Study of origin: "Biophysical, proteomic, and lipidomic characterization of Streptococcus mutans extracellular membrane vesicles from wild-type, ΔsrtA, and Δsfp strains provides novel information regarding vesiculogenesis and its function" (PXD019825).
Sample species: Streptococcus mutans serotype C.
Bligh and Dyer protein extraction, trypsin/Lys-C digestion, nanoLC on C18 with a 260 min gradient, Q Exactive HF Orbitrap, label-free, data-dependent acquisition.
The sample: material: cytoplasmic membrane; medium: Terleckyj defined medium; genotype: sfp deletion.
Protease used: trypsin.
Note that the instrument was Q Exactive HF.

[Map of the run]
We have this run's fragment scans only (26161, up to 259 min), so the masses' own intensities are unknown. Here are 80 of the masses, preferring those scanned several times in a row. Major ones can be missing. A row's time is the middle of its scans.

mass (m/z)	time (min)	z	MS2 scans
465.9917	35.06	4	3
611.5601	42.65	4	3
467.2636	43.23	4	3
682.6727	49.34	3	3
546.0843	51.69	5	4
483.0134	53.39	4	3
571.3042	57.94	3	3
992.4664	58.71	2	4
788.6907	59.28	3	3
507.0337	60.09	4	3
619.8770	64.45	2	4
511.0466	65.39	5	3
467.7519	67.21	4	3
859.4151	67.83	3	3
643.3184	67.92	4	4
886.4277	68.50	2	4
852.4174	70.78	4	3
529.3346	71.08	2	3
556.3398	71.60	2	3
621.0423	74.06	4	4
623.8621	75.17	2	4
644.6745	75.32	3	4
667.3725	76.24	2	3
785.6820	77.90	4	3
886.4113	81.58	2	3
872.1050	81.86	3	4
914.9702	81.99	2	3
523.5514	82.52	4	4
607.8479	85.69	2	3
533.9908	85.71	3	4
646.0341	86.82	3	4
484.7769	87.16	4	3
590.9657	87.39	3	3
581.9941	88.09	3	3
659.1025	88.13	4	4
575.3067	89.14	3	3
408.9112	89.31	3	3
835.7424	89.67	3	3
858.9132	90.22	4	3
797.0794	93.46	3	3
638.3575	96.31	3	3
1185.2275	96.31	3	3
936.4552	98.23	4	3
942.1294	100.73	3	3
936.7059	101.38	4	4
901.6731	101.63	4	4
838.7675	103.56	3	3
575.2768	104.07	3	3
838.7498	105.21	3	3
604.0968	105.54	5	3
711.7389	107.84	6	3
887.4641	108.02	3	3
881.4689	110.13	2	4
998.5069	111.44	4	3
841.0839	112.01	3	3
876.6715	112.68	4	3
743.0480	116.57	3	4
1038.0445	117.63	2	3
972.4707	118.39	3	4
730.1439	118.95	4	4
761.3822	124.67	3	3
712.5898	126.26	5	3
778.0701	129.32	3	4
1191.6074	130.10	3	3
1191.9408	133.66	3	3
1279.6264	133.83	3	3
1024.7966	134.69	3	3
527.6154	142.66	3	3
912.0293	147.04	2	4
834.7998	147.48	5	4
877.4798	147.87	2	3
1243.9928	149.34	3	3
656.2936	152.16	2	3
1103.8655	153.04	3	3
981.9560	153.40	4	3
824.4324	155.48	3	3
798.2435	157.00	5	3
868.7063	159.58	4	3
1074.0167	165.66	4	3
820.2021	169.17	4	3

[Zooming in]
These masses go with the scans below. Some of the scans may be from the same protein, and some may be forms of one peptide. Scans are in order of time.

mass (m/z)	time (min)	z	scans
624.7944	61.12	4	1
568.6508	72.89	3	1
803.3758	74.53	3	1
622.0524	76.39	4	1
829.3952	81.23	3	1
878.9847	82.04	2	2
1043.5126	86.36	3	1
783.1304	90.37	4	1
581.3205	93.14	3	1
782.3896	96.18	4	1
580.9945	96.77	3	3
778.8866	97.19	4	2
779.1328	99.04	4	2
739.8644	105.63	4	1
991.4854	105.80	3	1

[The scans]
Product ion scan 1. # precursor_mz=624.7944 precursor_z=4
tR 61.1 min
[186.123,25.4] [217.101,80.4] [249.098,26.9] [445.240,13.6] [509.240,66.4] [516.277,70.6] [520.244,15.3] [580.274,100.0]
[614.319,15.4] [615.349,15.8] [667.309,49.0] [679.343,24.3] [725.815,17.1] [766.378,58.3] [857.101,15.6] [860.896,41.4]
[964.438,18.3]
Interpreted peaks: {"y5": 509.240, "y6 +A": 580.274, "y7 +V": 679.343, "b4": 520.244, "b5 +F": 667.309, "b6 +V": 766.378, "b12^2+": 725.815, "b15^2+ +VNG": 860.896, "y5-CH4SO": 445.240, "y6-CH4SO": 516.277, "y7-CH4SO": 615.349}
Top candidate: KFEDFVFNDNHGVNGPVAGM(ox)SAK
Confidence: probable, 90%
From: Aldehyde-alcohol dehydrogenase (adhE, A0AAX1K2M4)

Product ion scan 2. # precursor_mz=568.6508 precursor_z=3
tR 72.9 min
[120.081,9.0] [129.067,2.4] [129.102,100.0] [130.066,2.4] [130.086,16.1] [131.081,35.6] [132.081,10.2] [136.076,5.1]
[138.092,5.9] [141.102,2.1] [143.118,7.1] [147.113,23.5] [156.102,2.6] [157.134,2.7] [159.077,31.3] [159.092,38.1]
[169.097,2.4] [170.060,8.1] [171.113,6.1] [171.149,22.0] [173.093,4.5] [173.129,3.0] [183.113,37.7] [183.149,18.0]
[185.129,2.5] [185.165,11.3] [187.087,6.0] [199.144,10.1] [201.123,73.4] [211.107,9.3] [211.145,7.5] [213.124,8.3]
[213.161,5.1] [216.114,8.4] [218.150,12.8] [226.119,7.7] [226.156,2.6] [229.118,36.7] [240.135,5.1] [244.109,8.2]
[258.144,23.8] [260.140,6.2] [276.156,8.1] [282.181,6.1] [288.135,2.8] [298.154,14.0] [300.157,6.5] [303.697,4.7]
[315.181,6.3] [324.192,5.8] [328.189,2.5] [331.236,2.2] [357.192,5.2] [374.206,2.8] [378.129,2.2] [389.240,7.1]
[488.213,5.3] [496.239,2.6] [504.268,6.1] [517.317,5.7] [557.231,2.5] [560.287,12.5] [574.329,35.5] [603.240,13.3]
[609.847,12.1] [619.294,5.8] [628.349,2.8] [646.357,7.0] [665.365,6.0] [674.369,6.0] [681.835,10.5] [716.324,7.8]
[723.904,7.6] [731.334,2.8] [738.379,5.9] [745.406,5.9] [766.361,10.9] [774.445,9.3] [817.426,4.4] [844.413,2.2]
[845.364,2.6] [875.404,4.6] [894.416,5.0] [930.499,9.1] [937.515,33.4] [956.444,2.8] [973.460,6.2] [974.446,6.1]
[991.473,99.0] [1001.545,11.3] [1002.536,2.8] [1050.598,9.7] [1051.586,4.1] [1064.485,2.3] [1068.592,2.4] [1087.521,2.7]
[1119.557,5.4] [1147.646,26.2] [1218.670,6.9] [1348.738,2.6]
Interpreted peaks: {"y1 +K": 147.113, "y2 +A": 218.150, "y3 +L": 331.236, "y4 +W": 517.317, "y5 +E": 646.357, "y6 +K": 774.445, "y7 +Y": 937.515, "y8 +I": 1050.598, "y9 +P": 1147.646, "y9^2+": 574.329, "y10^2+ +A": 609.847, "y11^2+ +E": 674.369, "y12^2+ +V": 723.904, "b2 +SA": 159.077, "b3 +V": 258.144, "b9": 930.499, "y1-H2O": 129.102, "y1-NH3": 130.086, "y2-NH3": 201.123, "y5-H2O": 628.349, "y11-H2O^2+": 665.365, "b3-H2O": 240.135, "a2": 131.081, "internal API": 282.181, "internal VEA": 300.157, "internal VVE": 328.189, "internal PIY": 374.206, "internal PIYKEW": 817.426, "immonium Y": 136.076, "immonium W": 159.092}
Top candidate: SAVVEAPIYKEWLAK
Confidence: secure, 99%
From: Aldehyde-alcohol dehydrogenase (adhE, A0AAX1K2M4)

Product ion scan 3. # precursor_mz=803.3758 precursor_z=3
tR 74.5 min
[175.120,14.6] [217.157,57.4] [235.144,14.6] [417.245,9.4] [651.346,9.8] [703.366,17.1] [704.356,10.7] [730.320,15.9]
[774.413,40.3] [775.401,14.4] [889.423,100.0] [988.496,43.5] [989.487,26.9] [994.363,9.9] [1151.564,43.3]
Interpreted peaks: {"y1 +R": 175.120, "y3 +LE": 417.245, "y6 +TAN": 703.366, "y7 +A": 774.413, "y8 +D": 889.423, "y9 +V": 988.496, "y10 +Y": 1151.564, "b8": 730.320}
Top candidate: SGNPSMGVGAGN(deam)GAVYVDATANLER
Confidence: uncertain, 40%
From: Aldehyde-alcohol dehydrogenase (adhE, A0AAX1K2M4), if the peptide is right

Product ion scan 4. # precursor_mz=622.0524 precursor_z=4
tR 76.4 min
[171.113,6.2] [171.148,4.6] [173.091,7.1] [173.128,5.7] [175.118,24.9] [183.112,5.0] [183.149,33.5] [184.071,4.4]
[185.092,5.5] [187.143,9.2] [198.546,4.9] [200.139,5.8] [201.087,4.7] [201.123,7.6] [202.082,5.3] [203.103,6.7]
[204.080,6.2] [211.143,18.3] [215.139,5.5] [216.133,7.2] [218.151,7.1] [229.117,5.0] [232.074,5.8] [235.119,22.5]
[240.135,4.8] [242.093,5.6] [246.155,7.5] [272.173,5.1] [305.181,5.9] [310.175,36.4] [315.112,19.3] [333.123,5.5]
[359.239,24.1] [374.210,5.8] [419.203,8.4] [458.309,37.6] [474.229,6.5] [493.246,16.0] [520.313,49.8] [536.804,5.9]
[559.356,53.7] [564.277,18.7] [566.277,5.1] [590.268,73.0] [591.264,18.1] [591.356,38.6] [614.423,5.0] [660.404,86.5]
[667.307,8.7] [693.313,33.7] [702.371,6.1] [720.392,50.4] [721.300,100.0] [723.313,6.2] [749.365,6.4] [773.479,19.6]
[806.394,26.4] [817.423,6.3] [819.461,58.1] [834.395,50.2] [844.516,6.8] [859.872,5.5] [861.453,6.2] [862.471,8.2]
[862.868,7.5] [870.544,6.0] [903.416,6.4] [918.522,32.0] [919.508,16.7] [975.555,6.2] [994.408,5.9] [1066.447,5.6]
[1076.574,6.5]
Interpreted peaks: {"y2 +YK": 310.175, "y4 +PI": 520.313, "y5 +A": 591.356, "y6 +E": 720.392, "y7 +V": 819.461, "y8 +V": 918.522, "b3 +RFD": 419.203, "b5 +NG": 590.268, "b6 +M": 721.300, "b7 +I": 834.395, "b8 +C(cam)": 994.408, "y6-H2O": 702.371, "a6": 693.313, "a7": 806.394, "internal AV": 171.113, "internal AT": 173.091, "internal PI-CO": 183.149, "internal NS-H2O": 184.071, "internal EA": 201.087, "internal VE-CO": 201.123, "internal NS": 202.082, "internal C(cam)A-CO": 204.080, "internal PI": 211.143, "internal VE": 229.117, "internal C(cam)A": 232.074, "internal C(cam)AT-H2O": 315.112, "internal C(cam)AT": 333.123, "internal PIY": 374.210}
Top candidate: RFDNGMIC(cam)ATENSAVVEAPIYK
Confidence: secure, 99%
From: Aldehyde-alcohol dehydrogenase (adhE, A0AAX1K2M4)

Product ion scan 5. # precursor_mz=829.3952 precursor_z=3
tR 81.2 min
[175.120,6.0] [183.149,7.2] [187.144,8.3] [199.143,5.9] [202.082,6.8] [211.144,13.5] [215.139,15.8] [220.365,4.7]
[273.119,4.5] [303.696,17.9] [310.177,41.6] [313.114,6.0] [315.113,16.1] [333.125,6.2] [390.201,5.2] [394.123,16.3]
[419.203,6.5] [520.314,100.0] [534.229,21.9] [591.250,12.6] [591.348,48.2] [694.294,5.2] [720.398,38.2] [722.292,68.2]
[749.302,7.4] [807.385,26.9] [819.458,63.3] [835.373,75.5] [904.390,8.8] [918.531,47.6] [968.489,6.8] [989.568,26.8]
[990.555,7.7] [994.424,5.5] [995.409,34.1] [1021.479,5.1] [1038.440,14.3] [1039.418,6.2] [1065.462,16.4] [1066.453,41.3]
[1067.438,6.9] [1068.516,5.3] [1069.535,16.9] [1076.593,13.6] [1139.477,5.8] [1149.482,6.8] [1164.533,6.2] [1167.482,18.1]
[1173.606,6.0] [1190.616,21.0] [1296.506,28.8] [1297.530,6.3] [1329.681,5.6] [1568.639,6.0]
Relative to scan 4, the neutral mass is about 0.98 Da heavier. The peaks in common include scan 4's b3, y2, y4, y5, y6, y7 and y8. Moved by the same mass: that scan's b5 to 591.250, b6 to 722.292, b7 to 835.373, b8 to 995.409.
Interpreted peaks: {"y2 +YK": 310.177, "y4 +PI": 520.314, "y5 +A": 591.348, "y6 +E": 720.398, "y7 +V": 819.458, "y8 +V": 918.531, "y9 +A": 989.568, "y10 +S": 1076.593, "b3 +RFD": 419.203, "b4 +N(deam)": 534.229, "b5 +G": 591.250, "b6 +M": 722.292, "b7 +I": 835.373, "b8 +C(cam)": 995.409, "b9 +A": 1066.453, "b10 +T": 1167.482, "b13^2+ +ENS": 749.302, "b14 +A": 1568.639, "y11-NH3": 1173.606, "b10-H2O": 1149.482, "a6": 694.294, "a7": 807.385, "a9": 1038.440, "internal PI-CO": 183.149, "internal VV": 199.143, "internal NS": 202.082, "internal PI": 211.144, "internal NSA": 273.119}
Top candidate: RFDN(deam)GMIC(cam)ATENSAVVEAPIYK
Confidence: secure, 98%
From: Aldehyde-alcohol dehydrogenase (adhE, A0AAX1K2M4)

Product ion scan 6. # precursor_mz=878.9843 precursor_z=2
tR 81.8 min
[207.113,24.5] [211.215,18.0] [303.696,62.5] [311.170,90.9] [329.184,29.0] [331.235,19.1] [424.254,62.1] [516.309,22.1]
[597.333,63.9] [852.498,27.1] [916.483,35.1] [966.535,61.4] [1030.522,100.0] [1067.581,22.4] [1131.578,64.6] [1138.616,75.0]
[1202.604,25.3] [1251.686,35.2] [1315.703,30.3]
Interpreted peaks: {"y3 +ALK": 331.235, "y5 +NA": 516.309, "y9": 916.483, "y11 +GG": 1030.522, "y12 +T": 1131.578, "y13 +A": 1202.604, "y14 +L": 1315.703, "b4": 329.184, "y11-CH4SO": 966.535, "y12-CH4SO": 1067.581, "y13-CH4SO": 1138.616, "b4-H2O": 311.170, "b5-H2O": 424.254}
Top candidate: GIASILATGGPGM(ox)VNAALK
Confidence: probable, 90%
From: Aldehyde-alcohol dehydrogenase (adhE, A0AAX1K2M4)

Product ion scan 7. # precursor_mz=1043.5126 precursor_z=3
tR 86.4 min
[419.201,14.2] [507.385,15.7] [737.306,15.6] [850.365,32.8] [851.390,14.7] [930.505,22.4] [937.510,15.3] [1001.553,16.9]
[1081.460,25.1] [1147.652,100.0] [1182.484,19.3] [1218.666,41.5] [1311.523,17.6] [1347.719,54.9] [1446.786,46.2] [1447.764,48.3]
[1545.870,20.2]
Interpreted peaks: {"y7": 937.510, "y9 +PI": 1147.652, "y10 +A": 1218.666, "y11 +E": 1347.719, "y12 +V": 1446.786, "y13 +V": 1545.870, "b3 +RFD": 419.201, "b6 +NGM(ox)": 737.306, "b9 +IC(cam)A": 1081.460, "b10 +T": 1182.484, "b11 +E": 1311.523}
Top candidate: RFDNGM(ox)IC(cam)ATENSAVVEAPIYKEWLAK
Confidence: probable, 90%
From: Aldehyde-alcohol dehydrogenase (adhE, A0AAX1K2M4)

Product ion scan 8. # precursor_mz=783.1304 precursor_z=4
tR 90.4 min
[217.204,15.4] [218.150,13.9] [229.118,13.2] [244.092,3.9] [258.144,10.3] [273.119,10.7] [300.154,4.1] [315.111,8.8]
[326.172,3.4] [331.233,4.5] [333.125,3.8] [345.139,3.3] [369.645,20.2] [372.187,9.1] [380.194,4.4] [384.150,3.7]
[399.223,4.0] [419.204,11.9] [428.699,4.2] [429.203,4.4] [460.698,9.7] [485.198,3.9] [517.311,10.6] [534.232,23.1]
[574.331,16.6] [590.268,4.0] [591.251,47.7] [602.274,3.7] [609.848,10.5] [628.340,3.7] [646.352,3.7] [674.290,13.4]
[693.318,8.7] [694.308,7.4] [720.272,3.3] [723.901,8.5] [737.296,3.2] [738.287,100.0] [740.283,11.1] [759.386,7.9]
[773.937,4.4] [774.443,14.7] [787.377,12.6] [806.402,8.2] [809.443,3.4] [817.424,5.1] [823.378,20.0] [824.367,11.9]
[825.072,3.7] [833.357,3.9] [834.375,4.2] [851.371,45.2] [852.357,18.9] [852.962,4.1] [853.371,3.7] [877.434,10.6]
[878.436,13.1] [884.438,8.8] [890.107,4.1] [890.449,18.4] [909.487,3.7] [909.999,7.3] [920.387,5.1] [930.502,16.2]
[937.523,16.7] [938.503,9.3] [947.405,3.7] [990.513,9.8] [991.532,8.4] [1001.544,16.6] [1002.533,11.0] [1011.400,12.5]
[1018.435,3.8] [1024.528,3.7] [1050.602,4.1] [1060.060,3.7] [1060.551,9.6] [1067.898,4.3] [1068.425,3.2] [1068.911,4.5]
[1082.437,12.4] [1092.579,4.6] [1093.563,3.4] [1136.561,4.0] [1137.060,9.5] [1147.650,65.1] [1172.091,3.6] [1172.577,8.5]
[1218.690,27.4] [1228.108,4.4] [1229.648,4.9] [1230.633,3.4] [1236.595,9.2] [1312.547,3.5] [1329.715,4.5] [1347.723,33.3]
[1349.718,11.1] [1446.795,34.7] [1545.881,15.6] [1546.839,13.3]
Compared with scan 7, this peptide measures about 0.98 Da heavier. Recurring here: that scan's b3, y7, y9, y10, y11, y12 and y13. Moved by the same mass: scan 7's b6 to 738.287, b9 to 1082.437.
Interpreted peaks: {"y2 +AK": 218.150, "y3 +L": 331.233, "y4 +W": 517.311, "y5 +E": 646.352, "y6 +K": 774.443, "y7 +Y": 937.523, "y8 +I": 1050.602, "y9 +P": 1147.650, "y9^2+": 574.331, "y10 +A": 1218.690, "y10^2+": 609.848, "y11 +E": 1347.723, "y12 +V": 1446.795, "y12^2+": 723.901, "y13 +V": 1545.881, "y16^2+ +NSA": 909.487, "y18^2+ +TE": 1024.528, "y19^2+ +A": 1060.060, "b3 +RFD": 419.204, "b4 +N(deam)": 534.232, "b5 +G": 591.251, "b6 +M(ox)": 738.287, "b6^2+": 369.645, "b7 +I": 851.371, "b8 +C(cam)": 1011.400, "b9 +A": 1082.437, "b11 +TE": 1312.547, "y5-H2O": 628.340, "y11-H2O": 1329.715, "b6-CH4SO": 674.290, "b6-H2O": 720.272, "b7-CH4SO": 787.377, "b7-H2O": 833.357, "b9-CH4SO": 1018.435, "b17-H2O^2+": 947.405, "a7": 823.378, "internal VE": 229.118, "internal EN": 244.092, "internal KE": 258.144, "internal NSA": 273.119, "internal VEA": 300.154, "internal C(cam)AT-H2O": 315.111, "internal C(cam)AT": 333.125, "internal TEN": 345.139, "internal NSAV": 372.187, "internal AVVE": 399.223, "internal PIYKEW": 817.424}
Top candidate: RFDN(deam)GM(ox)IC(cam)ATENSAVVEAPIYKEWLAK
Confidence: secure, 98%
From: Aldehyde-alcohol dehydrogenase (adhE, A0AAX1K2M4)

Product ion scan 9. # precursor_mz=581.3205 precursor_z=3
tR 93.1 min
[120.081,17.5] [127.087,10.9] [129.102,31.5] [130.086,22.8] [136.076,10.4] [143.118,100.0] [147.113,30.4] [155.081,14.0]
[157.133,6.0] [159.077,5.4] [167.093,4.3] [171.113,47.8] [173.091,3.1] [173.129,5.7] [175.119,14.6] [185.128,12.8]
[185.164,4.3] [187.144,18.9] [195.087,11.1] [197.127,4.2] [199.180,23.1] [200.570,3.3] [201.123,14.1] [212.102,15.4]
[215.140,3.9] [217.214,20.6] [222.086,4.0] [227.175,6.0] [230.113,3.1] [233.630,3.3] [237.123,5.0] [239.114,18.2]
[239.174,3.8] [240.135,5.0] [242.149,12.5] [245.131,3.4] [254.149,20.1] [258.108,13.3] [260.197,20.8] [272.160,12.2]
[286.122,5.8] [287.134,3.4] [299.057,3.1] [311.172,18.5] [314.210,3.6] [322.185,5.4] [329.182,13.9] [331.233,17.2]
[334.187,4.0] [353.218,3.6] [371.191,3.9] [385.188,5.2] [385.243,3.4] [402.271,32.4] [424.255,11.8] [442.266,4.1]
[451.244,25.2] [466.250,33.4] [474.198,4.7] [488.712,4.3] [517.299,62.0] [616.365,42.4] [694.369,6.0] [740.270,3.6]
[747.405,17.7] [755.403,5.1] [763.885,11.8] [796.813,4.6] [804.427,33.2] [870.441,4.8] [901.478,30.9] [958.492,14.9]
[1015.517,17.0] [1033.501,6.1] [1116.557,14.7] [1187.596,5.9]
Relative to scan 6, the neutral mass is about 15.01 Da lighter. The peaks in common include scan 6's b4 and y3. Moved by the same mass: scan 6's y9 to 901.478, y11 to 1015.517, y12 to 1116.557, y13 to 1187.596.
Interpreted peaks: {"y1 +K": 147.113, "y2 +L": 260.197, "y3 +A": 331.233, "y4 +A": 402.271, "y5 +N(deam)": 517.299, "y6 +V": 616.365, "y7 +M": 747.405, "y8 +G": 804.427, "y9 +P": 901.478, "y9^2+": 451.244, "y10 +G": 958.492, "y11 +G": 1015.517, "y12 +T": 1116.557, "y13 +A": 1187.596, "b2 +GI": 171.113, "b3 +A": 242.149, "b4 +S": 329.182, "b5 +I": 442.266, "y1-H2O": 129.102, "y1-NH3": 130.086, "y3-NH3": 314.210, "y4-NH3": 385.243, "b4-H2O": 311.172, "b5-H2O": 424.255, "a2": 143.118, "internal GP-CO": 127.087, "internal GP": 155.081, "internal IA-CO": 157.133, "internal AS": 159.077, "internal AT": 173.091, "internal SI-CO": 173.129, "internal IA": 185.128, "internal IL-CO": 199.180, "internal SI": 201.123, "internal GGP": 212.102, "internal IL": 227.175, "internal ATG": 230.113, "internal IAS-H2O": 254.149, "internal N(deam)AA": 258.108, "internal IAS": 272.160, "internal PGM": 286.122, "internal ATGG": 287.134, "internal N(deam)AAL": 371.191, "internal PGMV": 385.188}
Top candidate: GIASILATGGPGMVN(deam)AALK
Confidence: secure, 99%
From: Aldehyde-alcohol dehydrogenase (adhE, A0AAX1K2M4)

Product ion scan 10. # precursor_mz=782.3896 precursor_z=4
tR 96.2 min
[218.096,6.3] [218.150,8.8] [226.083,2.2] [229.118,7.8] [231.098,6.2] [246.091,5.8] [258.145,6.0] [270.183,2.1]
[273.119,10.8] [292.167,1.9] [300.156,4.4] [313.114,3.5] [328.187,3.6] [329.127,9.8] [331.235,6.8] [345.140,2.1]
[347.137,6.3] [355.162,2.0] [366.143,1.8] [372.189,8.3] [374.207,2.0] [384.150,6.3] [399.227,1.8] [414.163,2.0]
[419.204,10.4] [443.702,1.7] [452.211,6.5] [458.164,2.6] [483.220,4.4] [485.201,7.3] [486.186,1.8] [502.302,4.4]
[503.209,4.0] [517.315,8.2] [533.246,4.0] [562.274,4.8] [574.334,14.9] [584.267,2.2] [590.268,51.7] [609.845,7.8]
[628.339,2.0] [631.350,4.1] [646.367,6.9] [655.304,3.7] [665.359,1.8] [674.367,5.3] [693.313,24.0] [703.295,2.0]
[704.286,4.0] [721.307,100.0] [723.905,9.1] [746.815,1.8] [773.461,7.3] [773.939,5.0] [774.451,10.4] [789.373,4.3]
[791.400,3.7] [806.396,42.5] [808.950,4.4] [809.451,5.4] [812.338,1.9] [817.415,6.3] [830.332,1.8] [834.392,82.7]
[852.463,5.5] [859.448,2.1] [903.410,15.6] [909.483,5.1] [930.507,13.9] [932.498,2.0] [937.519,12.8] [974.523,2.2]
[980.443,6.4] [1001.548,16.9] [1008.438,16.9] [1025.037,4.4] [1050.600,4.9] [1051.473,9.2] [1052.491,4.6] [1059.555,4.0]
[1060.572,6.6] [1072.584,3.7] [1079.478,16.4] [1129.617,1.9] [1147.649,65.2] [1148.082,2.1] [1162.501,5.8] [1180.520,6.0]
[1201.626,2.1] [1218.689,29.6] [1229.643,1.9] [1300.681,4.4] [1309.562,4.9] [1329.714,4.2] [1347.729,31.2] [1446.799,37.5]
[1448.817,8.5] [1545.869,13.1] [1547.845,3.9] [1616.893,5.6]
Against scan 7, this peptide measures about 1.99 Da lighter. Recurring here: scan 7's b3, y7, y9, y10, y11, y12 and y13. Moved by the same mass: that scan's b9 to 1079.478, b10 to 1180.520, b11 to 1309.562.
Interpreted peaks: {"y2 +AK": 218.150, "y3 +L": 331.235, "y4 +W": 517.315, "y6 +KE": 774.451, "y7 +Y": 937.519, "y8 +I": 1050.600, "y9 +P": 1147.649, "y9^2+": 574.334, "y10 +A": 1218.689, "y10^2+": 609.845, "y11 +E": 1347.729, "y11^2+": 674.367, "y12 +V": 1446.799, "y12^2+": 723.905, "y13 +V": 1545.869, "y14 +A": 1616.893, "y14^2+": 808.950, "y15^2+ +S": 852.463, "y16^2+ +N": 909.483, "b3 +RFD": 419.204, "b4 +N": 533.246, "b5 +G": 590.268, "b6 +M": 721.307, "b7 +I": 834.392, "b8 +C(pam)": 1008.438, "b9 +A": 1079.478, "b10 +T": 1180.520, "b11 +E": 1309.562, "y5-H2O": 628.339, "y11-H2O": 1329.714, "y11-H2O^2+": 665.359, "b6-H2O": 703.295, "b6-NH3": 704.286, "b10-H2O": 1162.501, "b13-H2O^2+": 746.815, "a5": 562.274, "a6": 693.313, "a7": 806.396, "a8": 980.443, "a9": 1051.473, "internal C(pam)A-CO": 218.096, "internal VE": 229.118, "internal TE": 231.098, "internal C(pam)A": 246.091, "internal KE": 258.145, "internal AVV": 270.183, "internal NSA": 273.119, "internal YK": 292.167, "internal VEA": 300.156, "internal VVE": 328.187, "internal C(pam)AT-H2O": 329.127, "internal TEN": 345.140, "internal C(pam)AT": 347.137, "internal NSAV": 372.189, "internal PIY": 374.207, "internal AVVE": 399.227, "internal PIYK": 502.302, "y14^2+ isotope": 809.451}
Top candidate: RFDNGMIC(pam)ATENSAVVEAPIYKEWLAK
Confidence: probable, 90%
From: Aldehyde-alcohol dehydrogenase (adhE, A0AAX1K2M4)

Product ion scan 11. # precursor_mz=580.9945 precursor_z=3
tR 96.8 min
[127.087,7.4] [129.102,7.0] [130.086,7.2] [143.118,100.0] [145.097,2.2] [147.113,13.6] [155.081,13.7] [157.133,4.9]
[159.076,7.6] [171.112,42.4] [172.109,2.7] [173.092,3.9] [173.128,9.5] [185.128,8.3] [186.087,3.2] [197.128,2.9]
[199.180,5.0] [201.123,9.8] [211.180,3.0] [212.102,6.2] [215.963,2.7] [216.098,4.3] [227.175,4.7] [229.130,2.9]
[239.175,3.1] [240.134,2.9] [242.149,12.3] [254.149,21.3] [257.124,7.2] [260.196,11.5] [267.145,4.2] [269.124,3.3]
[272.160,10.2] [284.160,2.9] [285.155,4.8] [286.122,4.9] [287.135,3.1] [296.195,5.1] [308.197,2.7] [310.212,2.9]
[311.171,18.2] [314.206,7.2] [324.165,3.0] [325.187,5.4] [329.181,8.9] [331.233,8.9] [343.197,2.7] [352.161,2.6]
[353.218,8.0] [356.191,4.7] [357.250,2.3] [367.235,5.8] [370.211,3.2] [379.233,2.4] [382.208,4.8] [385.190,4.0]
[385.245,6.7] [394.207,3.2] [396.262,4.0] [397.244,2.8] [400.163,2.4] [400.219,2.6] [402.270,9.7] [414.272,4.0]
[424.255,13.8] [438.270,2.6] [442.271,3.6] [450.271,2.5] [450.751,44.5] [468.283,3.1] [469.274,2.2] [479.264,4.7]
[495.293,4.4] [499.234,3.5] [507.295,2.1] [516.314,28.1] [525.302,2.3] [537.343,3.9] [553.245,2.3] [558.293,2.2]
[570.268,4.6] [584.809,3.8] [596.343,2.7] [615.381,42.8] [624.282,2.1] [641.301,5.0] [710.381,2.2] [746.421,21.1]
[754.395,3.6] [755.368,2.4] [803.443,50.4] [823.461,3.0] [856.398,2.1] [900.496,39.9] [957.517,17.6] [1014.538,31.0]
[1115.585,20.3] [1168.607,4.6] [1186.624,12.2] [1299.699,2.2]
Relative to scan 9, this peptide measures about 0.98 Da lighter. Shared peaks include that scan's b2, b3, b4, y1, y2, y3 and y4. Shifted by that mass: that scan's y5 to 516.314, y6 to 615.381, y7 to 746.421, y8 to 803.443, y9 to 900.496.
Interpreted peaks: {"y1 +K": 147.113, "y2 +L": 260.196, "y3 +A": 331.233, "y4 +A": 402.270, "y5 +N": 516.314, "y6 +V": 615.381, "y6^2+": 308.197, "y7 +M": 746.421, "y8 +G": 803.443, "y9 +P": 900.496, "y9^2+": 450.751, "y10 +G": 957.517, "y10^2+": 479.264, "y11 +G": 1014.538, "y12 +T": 1115.585, "y12^2+": 558.293, "y13 +A": 1186.624, "y14 +L": 1299.699, "b2 +GI": 171.112, "b3 +A": 242.149, "b4 +S": 329.181, "y1-H2O": 129.102, "y1-NH3": 130.086, "y3-NH3": 314.206, "y4-NH3": 385.245, "y13-H2O": 1168.607, "y13-H2O^2+": 584.809, "b4-H2O": 311.171, "b5-H2O": 424.255, "b6-H2O": 537.343, "b10-H2O": 823.461, "a2": 143.118, "internal GP-CO": 127.087, "internal AT-CO": 145.097, "internal GP": 155.081, "internal IA-CO": 157.133, "internal AS": 159.076, "internal AT": 173.092, "internal SI-CO": 173.128, "internal IA": 185.128, "internal NA": 186.087, "internal IL-CO": 199.180, "internal SI": 201.123, "internal GGP": 212.102, "internal TGG": 216.098, "internal IL": 227.175, "internal IAS-H2O": 254.149, "internal NAA": 257.124, "internal GGPG": 269.124, "internal IAS": 272.160, "internal VNA": 285.155, "internal PGM": 286.122, "internal ATGG": 287.135, "internal LATG": 343.197, "internal VNAA": 356.191, "internal PGMV": 385.190, "internal PGMVN": 499.234, "internal PGMVNA": 570.268}
Top candidate: GIASILATGGPGMVNAALK
Confidence: secure, 99%
From: Aldehyde-alcohol dehydrogenase (adhE, A0AAX1K2M4)

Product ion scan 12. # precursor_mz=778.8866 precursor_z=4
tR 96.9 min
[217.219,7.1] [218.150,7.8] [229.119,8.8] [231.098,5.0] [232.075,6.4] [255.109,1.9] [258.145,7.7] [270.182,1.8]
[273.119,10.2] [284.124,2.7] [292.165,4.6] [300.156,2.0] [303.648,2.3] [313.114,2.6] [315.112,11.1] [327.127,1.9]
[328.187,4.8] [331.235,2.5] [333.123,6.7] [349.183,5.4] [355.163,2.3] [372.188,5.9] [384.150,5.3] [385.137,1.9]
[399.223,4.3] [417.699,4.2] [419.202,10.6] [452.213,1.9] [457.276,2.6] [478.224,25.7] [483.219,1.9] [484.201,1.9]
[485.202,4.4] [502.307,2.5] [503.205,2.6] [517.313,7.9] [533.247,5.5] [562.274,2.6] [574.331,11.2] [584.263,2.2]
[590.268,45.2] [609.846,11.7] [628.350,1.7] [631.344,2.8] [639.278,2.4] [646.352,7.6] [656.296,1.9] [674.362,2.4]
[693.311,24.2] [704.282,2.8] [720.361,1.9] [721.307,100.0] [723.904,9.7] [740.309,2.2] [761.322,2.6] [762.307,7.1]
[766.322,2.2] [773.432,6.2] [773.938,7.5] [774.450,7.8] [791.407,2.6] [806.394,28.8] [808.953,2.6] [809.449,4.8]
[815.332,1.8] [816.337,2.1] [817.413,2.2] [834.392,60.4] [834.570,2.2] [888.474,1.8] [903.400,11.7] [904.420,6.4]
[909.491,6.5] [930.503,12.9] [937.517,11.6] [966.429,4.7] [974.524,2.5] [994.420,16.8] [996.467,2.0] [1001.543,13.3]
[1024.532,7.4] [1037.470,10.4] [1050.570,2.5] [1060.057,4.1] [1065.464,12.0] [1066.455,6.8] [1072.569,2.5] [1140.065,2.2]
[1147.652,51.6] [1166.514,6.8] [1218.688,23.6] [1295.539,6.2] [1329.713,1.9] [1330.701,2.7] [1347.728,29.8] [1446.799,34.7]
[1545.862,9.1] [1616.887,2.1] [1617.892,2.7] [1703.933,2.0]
Against scan 10, the neutral mass is about 14.01 Da lighter. Shared peaks include scan 10's y11, y11^2+, y12, y12^2+, y13, y14, y14^2+ and y16^2+. Shifted by that mass: scan 10's b8 to 994.420, b9 to 1065.464, b10 to 1166.514, b11 to 1295.539.
Interpreted peaks: {"y2 +AK": 218.150, "y3 +L": 331.235, "y4 +W": 517.313, "y5 +E": 646.352, "y6 +K": 774.450, "y7 +Y": 937.517, "y9 +PI": 1147.652, "y9^2+": 574.331, "y10 +A": 1218.688, "y10^2+": 609.846, "y11 +E": 1347.728, "y11^2+": 674.362, "y12 +V": 1446.799, "y12^2+": 723.904, "y13 +V": 1545.862, "y13^2+": 773.432, "y14 +A": 1616.887, "y14^2+": 808.953, "y15 +S": 1703.933, "y16^2+ +N": 909.491, "y18^2+ +TE": 1024.532, "y19^2+ +A": 1060.057, "y20^2+ +C(cam)": 1140.065, "b3 +RFD": 419.202, "b4 +N": 533.247, "b5 +G": 590.268, "b6 +M": 721.307, "b7 +I": 834.392, "b7^2+": 417.699, "b8 +C(cam)": 994.420, "b9 +A": 1065.464, "b10 +T": 1166.514, "b11 +E": 1295.539, "y5-H2O": 628.350, "y11-H2O": 1329.713, "y11-NH3": 1330.701, "b6-NH3": 704.282, "b11-H2O^2+": 639.278, "b13-NH3^2+": 740.309, "a5": 562.274, "a6": 693.311, "a7": 806.394, "a8": 966.429, "a9": 1037.470, "internal VE": 229.119, "internal TE": 231.098, "internal C(cam)A": 232.075, "internal NSA-H2O": 255.109, "internal KE": 258.145, "internal AVV": 270.182, "internal NSA": 273.119, "internal YK": 292.165, "internal VEA": 300.156, "internal C(cam)AT-H2O": 315.112, "internal VVE": 328.187, "internal C(cam)AT": 333.123, "internal NSAV": 372.188, "internal AVVE": 399.223, "internal PIYKE": 631.344, "y13^2+ isotope": 773.938, "y14^2+ isotope": 809.449, "y14 isotope": 1617.892}
Top candidate: RFDNGMIC(cam)ATENSAVVEAPIYKEWLAK
Confidence: secure, 99%
From: Aldehyde-alcohol dehydrogenase (adhE, A0AAX1K2M4)

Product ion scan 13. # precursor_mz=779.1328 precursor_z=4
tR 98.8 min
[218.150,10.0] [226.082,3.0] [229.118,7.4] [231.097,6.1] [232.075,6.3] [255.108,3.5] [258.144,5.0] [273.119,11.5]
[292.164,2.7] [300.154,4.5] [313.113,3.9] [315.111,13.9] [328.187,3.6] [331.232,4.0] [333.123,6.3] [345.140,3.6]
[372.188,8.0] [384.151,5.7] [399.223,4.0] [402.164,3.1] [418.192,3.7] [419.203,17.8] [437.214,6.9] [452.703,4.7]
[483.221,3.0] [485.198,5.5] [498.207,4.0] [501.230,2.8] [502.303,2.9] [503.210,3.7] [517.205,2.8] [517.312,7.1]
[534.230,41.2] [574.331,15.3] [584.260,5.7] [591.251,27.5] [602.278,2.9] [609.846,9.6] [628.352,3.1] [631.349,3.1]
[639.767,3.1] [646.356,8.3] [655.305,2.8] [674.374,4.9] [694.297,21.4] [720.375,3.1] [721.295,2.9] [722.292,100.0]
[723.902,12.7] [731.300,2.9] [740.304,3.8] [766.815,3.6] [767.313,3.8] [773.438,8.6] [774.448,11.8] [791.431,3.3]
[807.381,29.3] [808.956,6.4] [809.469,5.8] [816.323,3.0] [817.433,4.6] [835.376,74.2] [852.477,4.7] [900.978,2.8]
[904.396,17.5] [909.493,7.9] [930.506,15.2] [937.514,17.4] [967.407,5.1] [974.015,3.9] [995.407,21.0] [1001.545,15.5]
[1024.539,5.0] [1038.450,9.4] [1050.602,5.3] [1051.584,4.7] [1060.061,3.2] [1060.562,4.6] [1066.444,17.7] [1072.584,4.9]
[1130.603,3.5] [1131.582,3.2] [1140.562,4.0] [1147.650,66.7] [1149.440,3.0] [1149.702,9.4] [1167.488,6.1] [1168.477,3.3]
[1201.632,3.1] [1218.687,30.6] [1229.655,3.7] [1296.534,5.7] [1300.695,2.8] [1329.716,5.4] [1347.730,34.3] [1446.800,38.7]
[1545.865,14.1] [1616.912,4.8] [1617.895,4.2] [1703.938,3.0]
Relative to scan 12, the neutral mass is about 0.98 Da heavier. The peaks in common include that scan's y13, y13^2+, y14, y14^2+, y15, y16^2+, y18^2+ and y19^2+. Moved by the same mass, divided by the ion's charge: that scan's b4 to 534.230, b5 to 591.251, b6 to 722.292, b7 to 835.376, b7^2+ to 418.192.
Interpreted peaks: {"y2 +AK": 218.150, "y3 +L": 331.232, "y4 +W": 517.312, "y5 +E": 646.356, "y6 +K": 774.448, "y7 +Y": 937.514, "y8 +I": 1050.602, "y9 +P": 1147.650, "y9^2+": 574.331, "y10 +A": 1218.687, "y10^2+": 609.846, "y11 +E": 1347.730, "y11^2+": 674.374, "y12 +V": 1446.800, "y12^2+": 723.902, "y13 +V": 1545.865, "y13^2+": 773.438, "y14 +A": 1616.912, "y14^2+": 808.956, "y15 +S": 1703.938, "y15^2+": 852.477, "y16^2+ +N": 909.493, "y17^2+ +E": 974.015, "y18^2+ +T": 1024.539, "y19^2+ +A": 1060.061, "b3 +RFD": 419.203, "b4 +N(deam)": 534.230, "b5 +G": 591.251, "b6 +M": 722.292, "b7 +I": 835.376, "b7^2+": 418.192, "b8 +C(cam)": 995.407, "b8^2+": 498.207, "b9 +A": 1066.444, "b10 +T": 1167.488, "b11 +E": 1296.534, "y11-H2O": 1329.716, "y16-NH3^2+": 900.978, "b4-NH3": 517.205, "b11-H2O^2+": 639.767, "b13-H2O^2+": 740.304, "a6": 694.297, "a7": 807.381, "a8": 967.407, "a9": 1038.450, "internal VE": 229.118, "internal TE": 231.097, "internal C(cam)A": 232.075, "internal NSA-H2O": 255.108, "internal KE": 258.144, "internal NSA": 273.119, "internal YK": 292.164, "internal VEA": 300.154, "internal C(cam)AT-H2O": 315.111, "internal VVE": 328.187, "internal C(cam)AT": 333.123, "internal TEN": 345.140, "internal NSAV": 372.188, "internal AVVE": 399.223, "internal ENSA": 402.164, "internal PIYK": 502.303, "internal PIYKE": 631.349, "y19^2+ isotope": 1060.562}
Top candidate: RFDN(deam)GMIC(cam)ATENSAVVEAPIYKEWLAK
Confidence: secure, 99%
From: Aldehyde-alcohol dehydrogenase (adhE, A0AAX1K2M4)

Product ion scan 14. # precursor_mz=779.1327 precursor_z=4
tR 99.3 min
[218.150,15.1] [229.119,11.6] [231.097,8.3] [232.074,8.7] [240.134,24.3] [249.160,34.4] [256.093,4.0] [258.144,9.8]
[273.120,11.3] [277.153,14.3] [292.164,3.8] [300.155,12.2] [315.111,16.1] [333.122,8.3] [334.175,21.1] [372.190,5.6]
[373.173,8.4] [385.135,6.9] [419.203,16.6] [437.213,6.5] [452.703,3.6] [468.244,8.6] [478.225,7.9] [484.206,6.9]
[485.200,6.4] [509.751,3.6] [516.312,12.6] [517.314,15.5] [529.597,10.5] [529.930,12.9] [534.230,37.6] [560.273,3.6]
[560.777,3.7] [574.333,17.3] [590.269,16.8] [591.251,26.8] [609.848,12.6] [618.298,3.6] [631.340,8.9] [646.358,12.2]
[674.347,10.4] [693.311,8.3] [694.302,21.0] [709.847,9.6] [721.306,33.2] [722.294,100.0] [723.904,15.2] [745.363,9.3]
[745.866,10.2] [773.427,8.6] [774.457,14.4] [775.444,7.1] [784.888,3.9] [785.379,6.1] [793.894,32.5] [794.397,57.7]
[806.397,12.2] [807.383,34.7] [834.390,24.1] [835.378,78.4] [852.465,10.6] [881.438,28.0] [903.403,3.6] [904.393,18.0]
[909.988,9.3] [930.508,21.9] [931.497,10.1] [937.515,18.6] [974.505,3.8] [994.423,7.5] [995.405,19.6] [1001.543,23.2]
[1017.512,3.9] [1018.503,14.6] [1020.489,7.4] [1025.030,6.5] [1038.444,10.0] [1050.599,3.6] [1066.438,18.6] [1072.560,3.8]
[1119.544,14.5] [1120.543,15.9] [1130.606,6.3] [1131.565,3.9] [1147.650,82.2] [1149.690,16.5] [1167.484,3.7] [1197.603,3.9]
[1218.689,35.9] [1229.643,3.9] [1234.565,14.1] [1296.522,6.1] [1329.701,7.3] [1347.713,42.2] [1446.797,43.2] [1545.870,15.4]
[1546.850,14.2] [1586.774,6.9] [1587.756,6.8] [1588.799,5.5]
The same precursor as scan 13. Recurring here: that scan's y10, y10^2+, y11, y12, y12^2+, y13, y13^2+ and y15^2+.
Interpreted peaks: {"y2 +AK": 218.150, "y4 +WL": 517.314, "y5 +E": 646.358, "y6 +K": 774.457, "y7 +Y": 937.515, "y8 +I": 1050.599, "y9 +P": 1147.650, "y9^2+": 574.333, "y10 +A": 1218.689, "y10^2+": 609.848, "y11 +E": 1347.713, "y12 +V": 1446.797, "y12^2+": 723.904, "y13 +V": 1545.870, "y13^2+": 773.427, "y15^2+ +SA": 852.465, "b3 +RFD": 419.203, "b4 +N(deam)": 534.230, "b5 +G": 591.251, "b6 +M": 722.294, "b7 +I": 835.378, "b8 +C(cam)": 995.405, "b9 +A": 1066.438, "b10 +T": 1167.484, "b11 +E": 1296.522, "b22^2+": 1234.565, "y20-NH3^2+": 1131.565, "a6": 694.302, "a7": 807.383, "a9": 1038.444, "internal VE": 229.119, "internal TE": 231.097, "internal C(cam)A": 232.074, "internal KE-H2O": 240.134, "internal IY-CO": 249.160, "internal KE": 258.144, "internal NSA": 273.120, "internal IY": 277.153, "internal YK": 292.164, "internal VEA": 300.155, "internal C(cam)AT-H2O": 315.111, "internal C(cam)AT": 333.122, "internal NSAV": 372.190, "internal PIYKE": 631.340}
Top candidate: RFDN(deam)GMIC(cam)ATENSAVVEAPIYKEWLAK
Confidence: secure, 99%
From: Aldehyde-alcohol dehydrogenase (adhE, A0AAX1K2M4)

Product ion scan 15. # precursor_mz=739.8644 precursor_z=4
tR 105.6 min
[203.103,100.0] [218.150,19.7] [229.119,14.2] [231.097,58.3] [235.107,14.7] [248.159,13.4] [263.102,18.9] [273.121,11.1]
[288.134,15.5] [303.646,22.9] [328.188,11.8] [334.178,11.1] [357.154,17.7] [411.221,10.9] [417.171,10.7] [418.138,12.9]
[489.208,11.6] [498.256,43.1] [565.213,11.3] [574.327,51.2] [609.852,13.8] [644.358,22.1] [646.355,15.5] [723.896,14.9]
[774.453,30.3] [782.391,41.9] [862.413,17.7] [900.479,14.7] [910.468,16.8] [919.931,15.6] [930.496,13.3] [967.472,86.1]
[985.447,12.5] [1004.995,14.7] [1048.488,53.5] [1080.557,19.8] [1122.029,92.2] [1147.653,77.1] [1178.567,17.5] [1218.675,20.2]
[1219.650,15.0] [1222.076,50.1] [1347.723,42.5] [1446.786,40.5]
Relative to scan 12, this peptide measures about 156.09 Da lighter. The peaks in common include that scan's y6, y9, y9^2+, y10, y10^2+, y11, y12 and y12^2+. Shifted by that mass: scan 12's b6 to 565.213 (b5 here).
Interpreted peaks: {"y2 +AK": 218.150, "y5 +EWL": 646.355, "y6 +K": 774.453, "y9 +PIY": 1147.653, "y9^2+": 574.327, "y10 +A": 1218.675, "y10^2+": 609.852, "y11 +E": 1347.723, "y12 +V": 1446.786, "y12^2+": 723.896, "b2 +FD": 263.102, "b5 +NGM": 565.213, "y16-H2O^2+": 900.479, "a2": 235.107, "internal NSA": 273.121, "internal VVE": 328.188, "internal EAPI": 411.221, "internal DNGM": 418.138}
Top candidate: FDNGMIC(cam)ATENSAVVEAPIYKEWLAK
Confidence: probable, 90%
From: Aldehyde-alcohol dehydrogenase (adhE, A0AAX1K2M4)

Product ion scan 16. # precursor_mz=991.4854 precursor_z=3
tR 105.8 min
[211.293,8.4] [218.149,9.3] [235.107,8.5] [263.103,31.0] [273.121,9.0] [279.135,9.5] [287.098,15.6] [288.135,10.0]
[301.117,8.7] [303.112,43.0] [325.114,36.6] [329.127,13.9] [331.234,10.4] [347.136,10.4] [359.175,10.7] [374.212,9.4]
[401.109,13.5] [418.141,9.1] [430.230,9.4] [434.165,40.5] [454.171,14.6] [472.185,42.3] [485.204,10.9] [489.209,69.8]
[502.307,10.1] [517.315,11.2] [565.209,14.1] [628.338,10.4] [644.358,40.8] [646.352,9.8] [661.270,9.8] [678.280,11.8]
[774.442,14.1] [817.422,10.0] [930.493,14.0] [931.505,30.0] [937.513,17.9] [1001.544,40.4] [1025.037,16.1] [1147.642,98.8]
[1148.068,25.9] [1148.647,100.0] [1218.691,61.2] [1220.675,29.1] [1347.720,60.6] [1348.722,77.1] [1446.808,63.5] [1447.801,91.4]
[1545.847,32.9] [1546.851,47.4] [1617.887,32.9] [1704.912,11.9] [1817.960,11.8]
Relative to scan 15, the neutral mass is about 16.01 Da heavier. The peaks in common include that scan's b2, y2, y5, y6, y9, y10, y11 and y12.
Interpreted peaks: {"y2 +AK": 218.149, "y3 +L": 331.234, "y4 +W": 517.315, "y5 +E": 646.352, "y6 +K": 774.442, "y7 +Y": 937.513, "y9 +PI": 1147.642, "y10 +A": 1218.691, "y11 +E": 1347.720, "y12 +V": 1446.808, "y13 +V": 1545.847, "y16 +NSA": 1817.960, "b2 +FD": 263.103, "b4 +NG": 434.165, "y5-H2O": 628.338, "a2": 235.107, "internal NSA": 273.121, "internal DNG": 287.098, "internal PIYKEW": 817.422, "y9 isotope": 1148.647, "y11 isotope": 1348.722, "y12 isotope": 1447.801, "y13 isotope": 1546.851}
Top candidate: FDNGM(ox)IC(cam)ATENSAVVEAPIYKEWLAK
Confidence: probable, 90%
From: Aldehyde-alcohol dehydrogenase (adhE, A0AAX1K2M4)

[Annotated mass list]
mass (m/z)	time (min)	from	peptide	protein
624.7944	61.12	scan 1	KFEDFVFNDNHGVNGPVAGM(ox)SAK	adhE
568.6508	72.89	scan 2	SAVVEAPIYKEWLAK	adhE
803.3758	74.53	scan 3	SGNPSMGVGAGN(deam)GAVYVDATANLER (only a guess)	adhE, if the peptide is right
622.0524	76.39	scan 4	RFDNGMIC(cam)ATENSAVVEAPIYK	adhE
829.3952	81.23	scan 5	RFDN(deam)GMIC(cam)ATENSAVVEAPIYK	adhE
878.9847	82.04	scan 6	GIASILATGGPGM(ox)VNAALK	adhE
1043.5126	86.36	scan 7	RFDNGM(ox)IC(cam)ATENSAVVEAPIYKEWLAK	adhE
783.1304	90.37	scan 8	RFDN(deam)GM(ox)IC(cam)ATENSAVVEAPIYKEWLAK	adhE
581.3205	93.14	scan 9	GIASILATGGPGMVN(deam)AALK	adhE
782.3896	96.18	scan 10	RFDNGMIC(pam)ATENSAVVEAPIYKEWLAK	adhE
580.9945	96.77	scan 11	GIASILATGGPGMVNAALK	adhE
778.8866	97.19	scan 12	RFDNGMIC(cam)ATENSAVVEAPIYKEWLAK	adhE
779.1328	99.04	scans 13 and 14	RFDN(deam)GMIC(cam)ATENSAVVEAPIYKEWLAK	adhE
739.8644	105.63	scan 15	FDNGMIC(cam)ATENSAVVEAPIYKEWLAK	adhE
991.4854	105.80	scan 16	FDNGM(ox)IC(cam)ATENSAVVEAPIYKEWLAK	adhE

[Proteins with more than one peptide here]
- Scans 1, 2, 4, 5, 6, 7, 8, 9, 10, 11, 12, 13, 14, 15 and 16: 6 peptides of Aldehyde-alcohol dehydrogenase (adhE, A0AAX1K2M4). These scans cover residues 197-215, 250-276 and 292-314 of its 889 residues. Scan 3 may belong here too.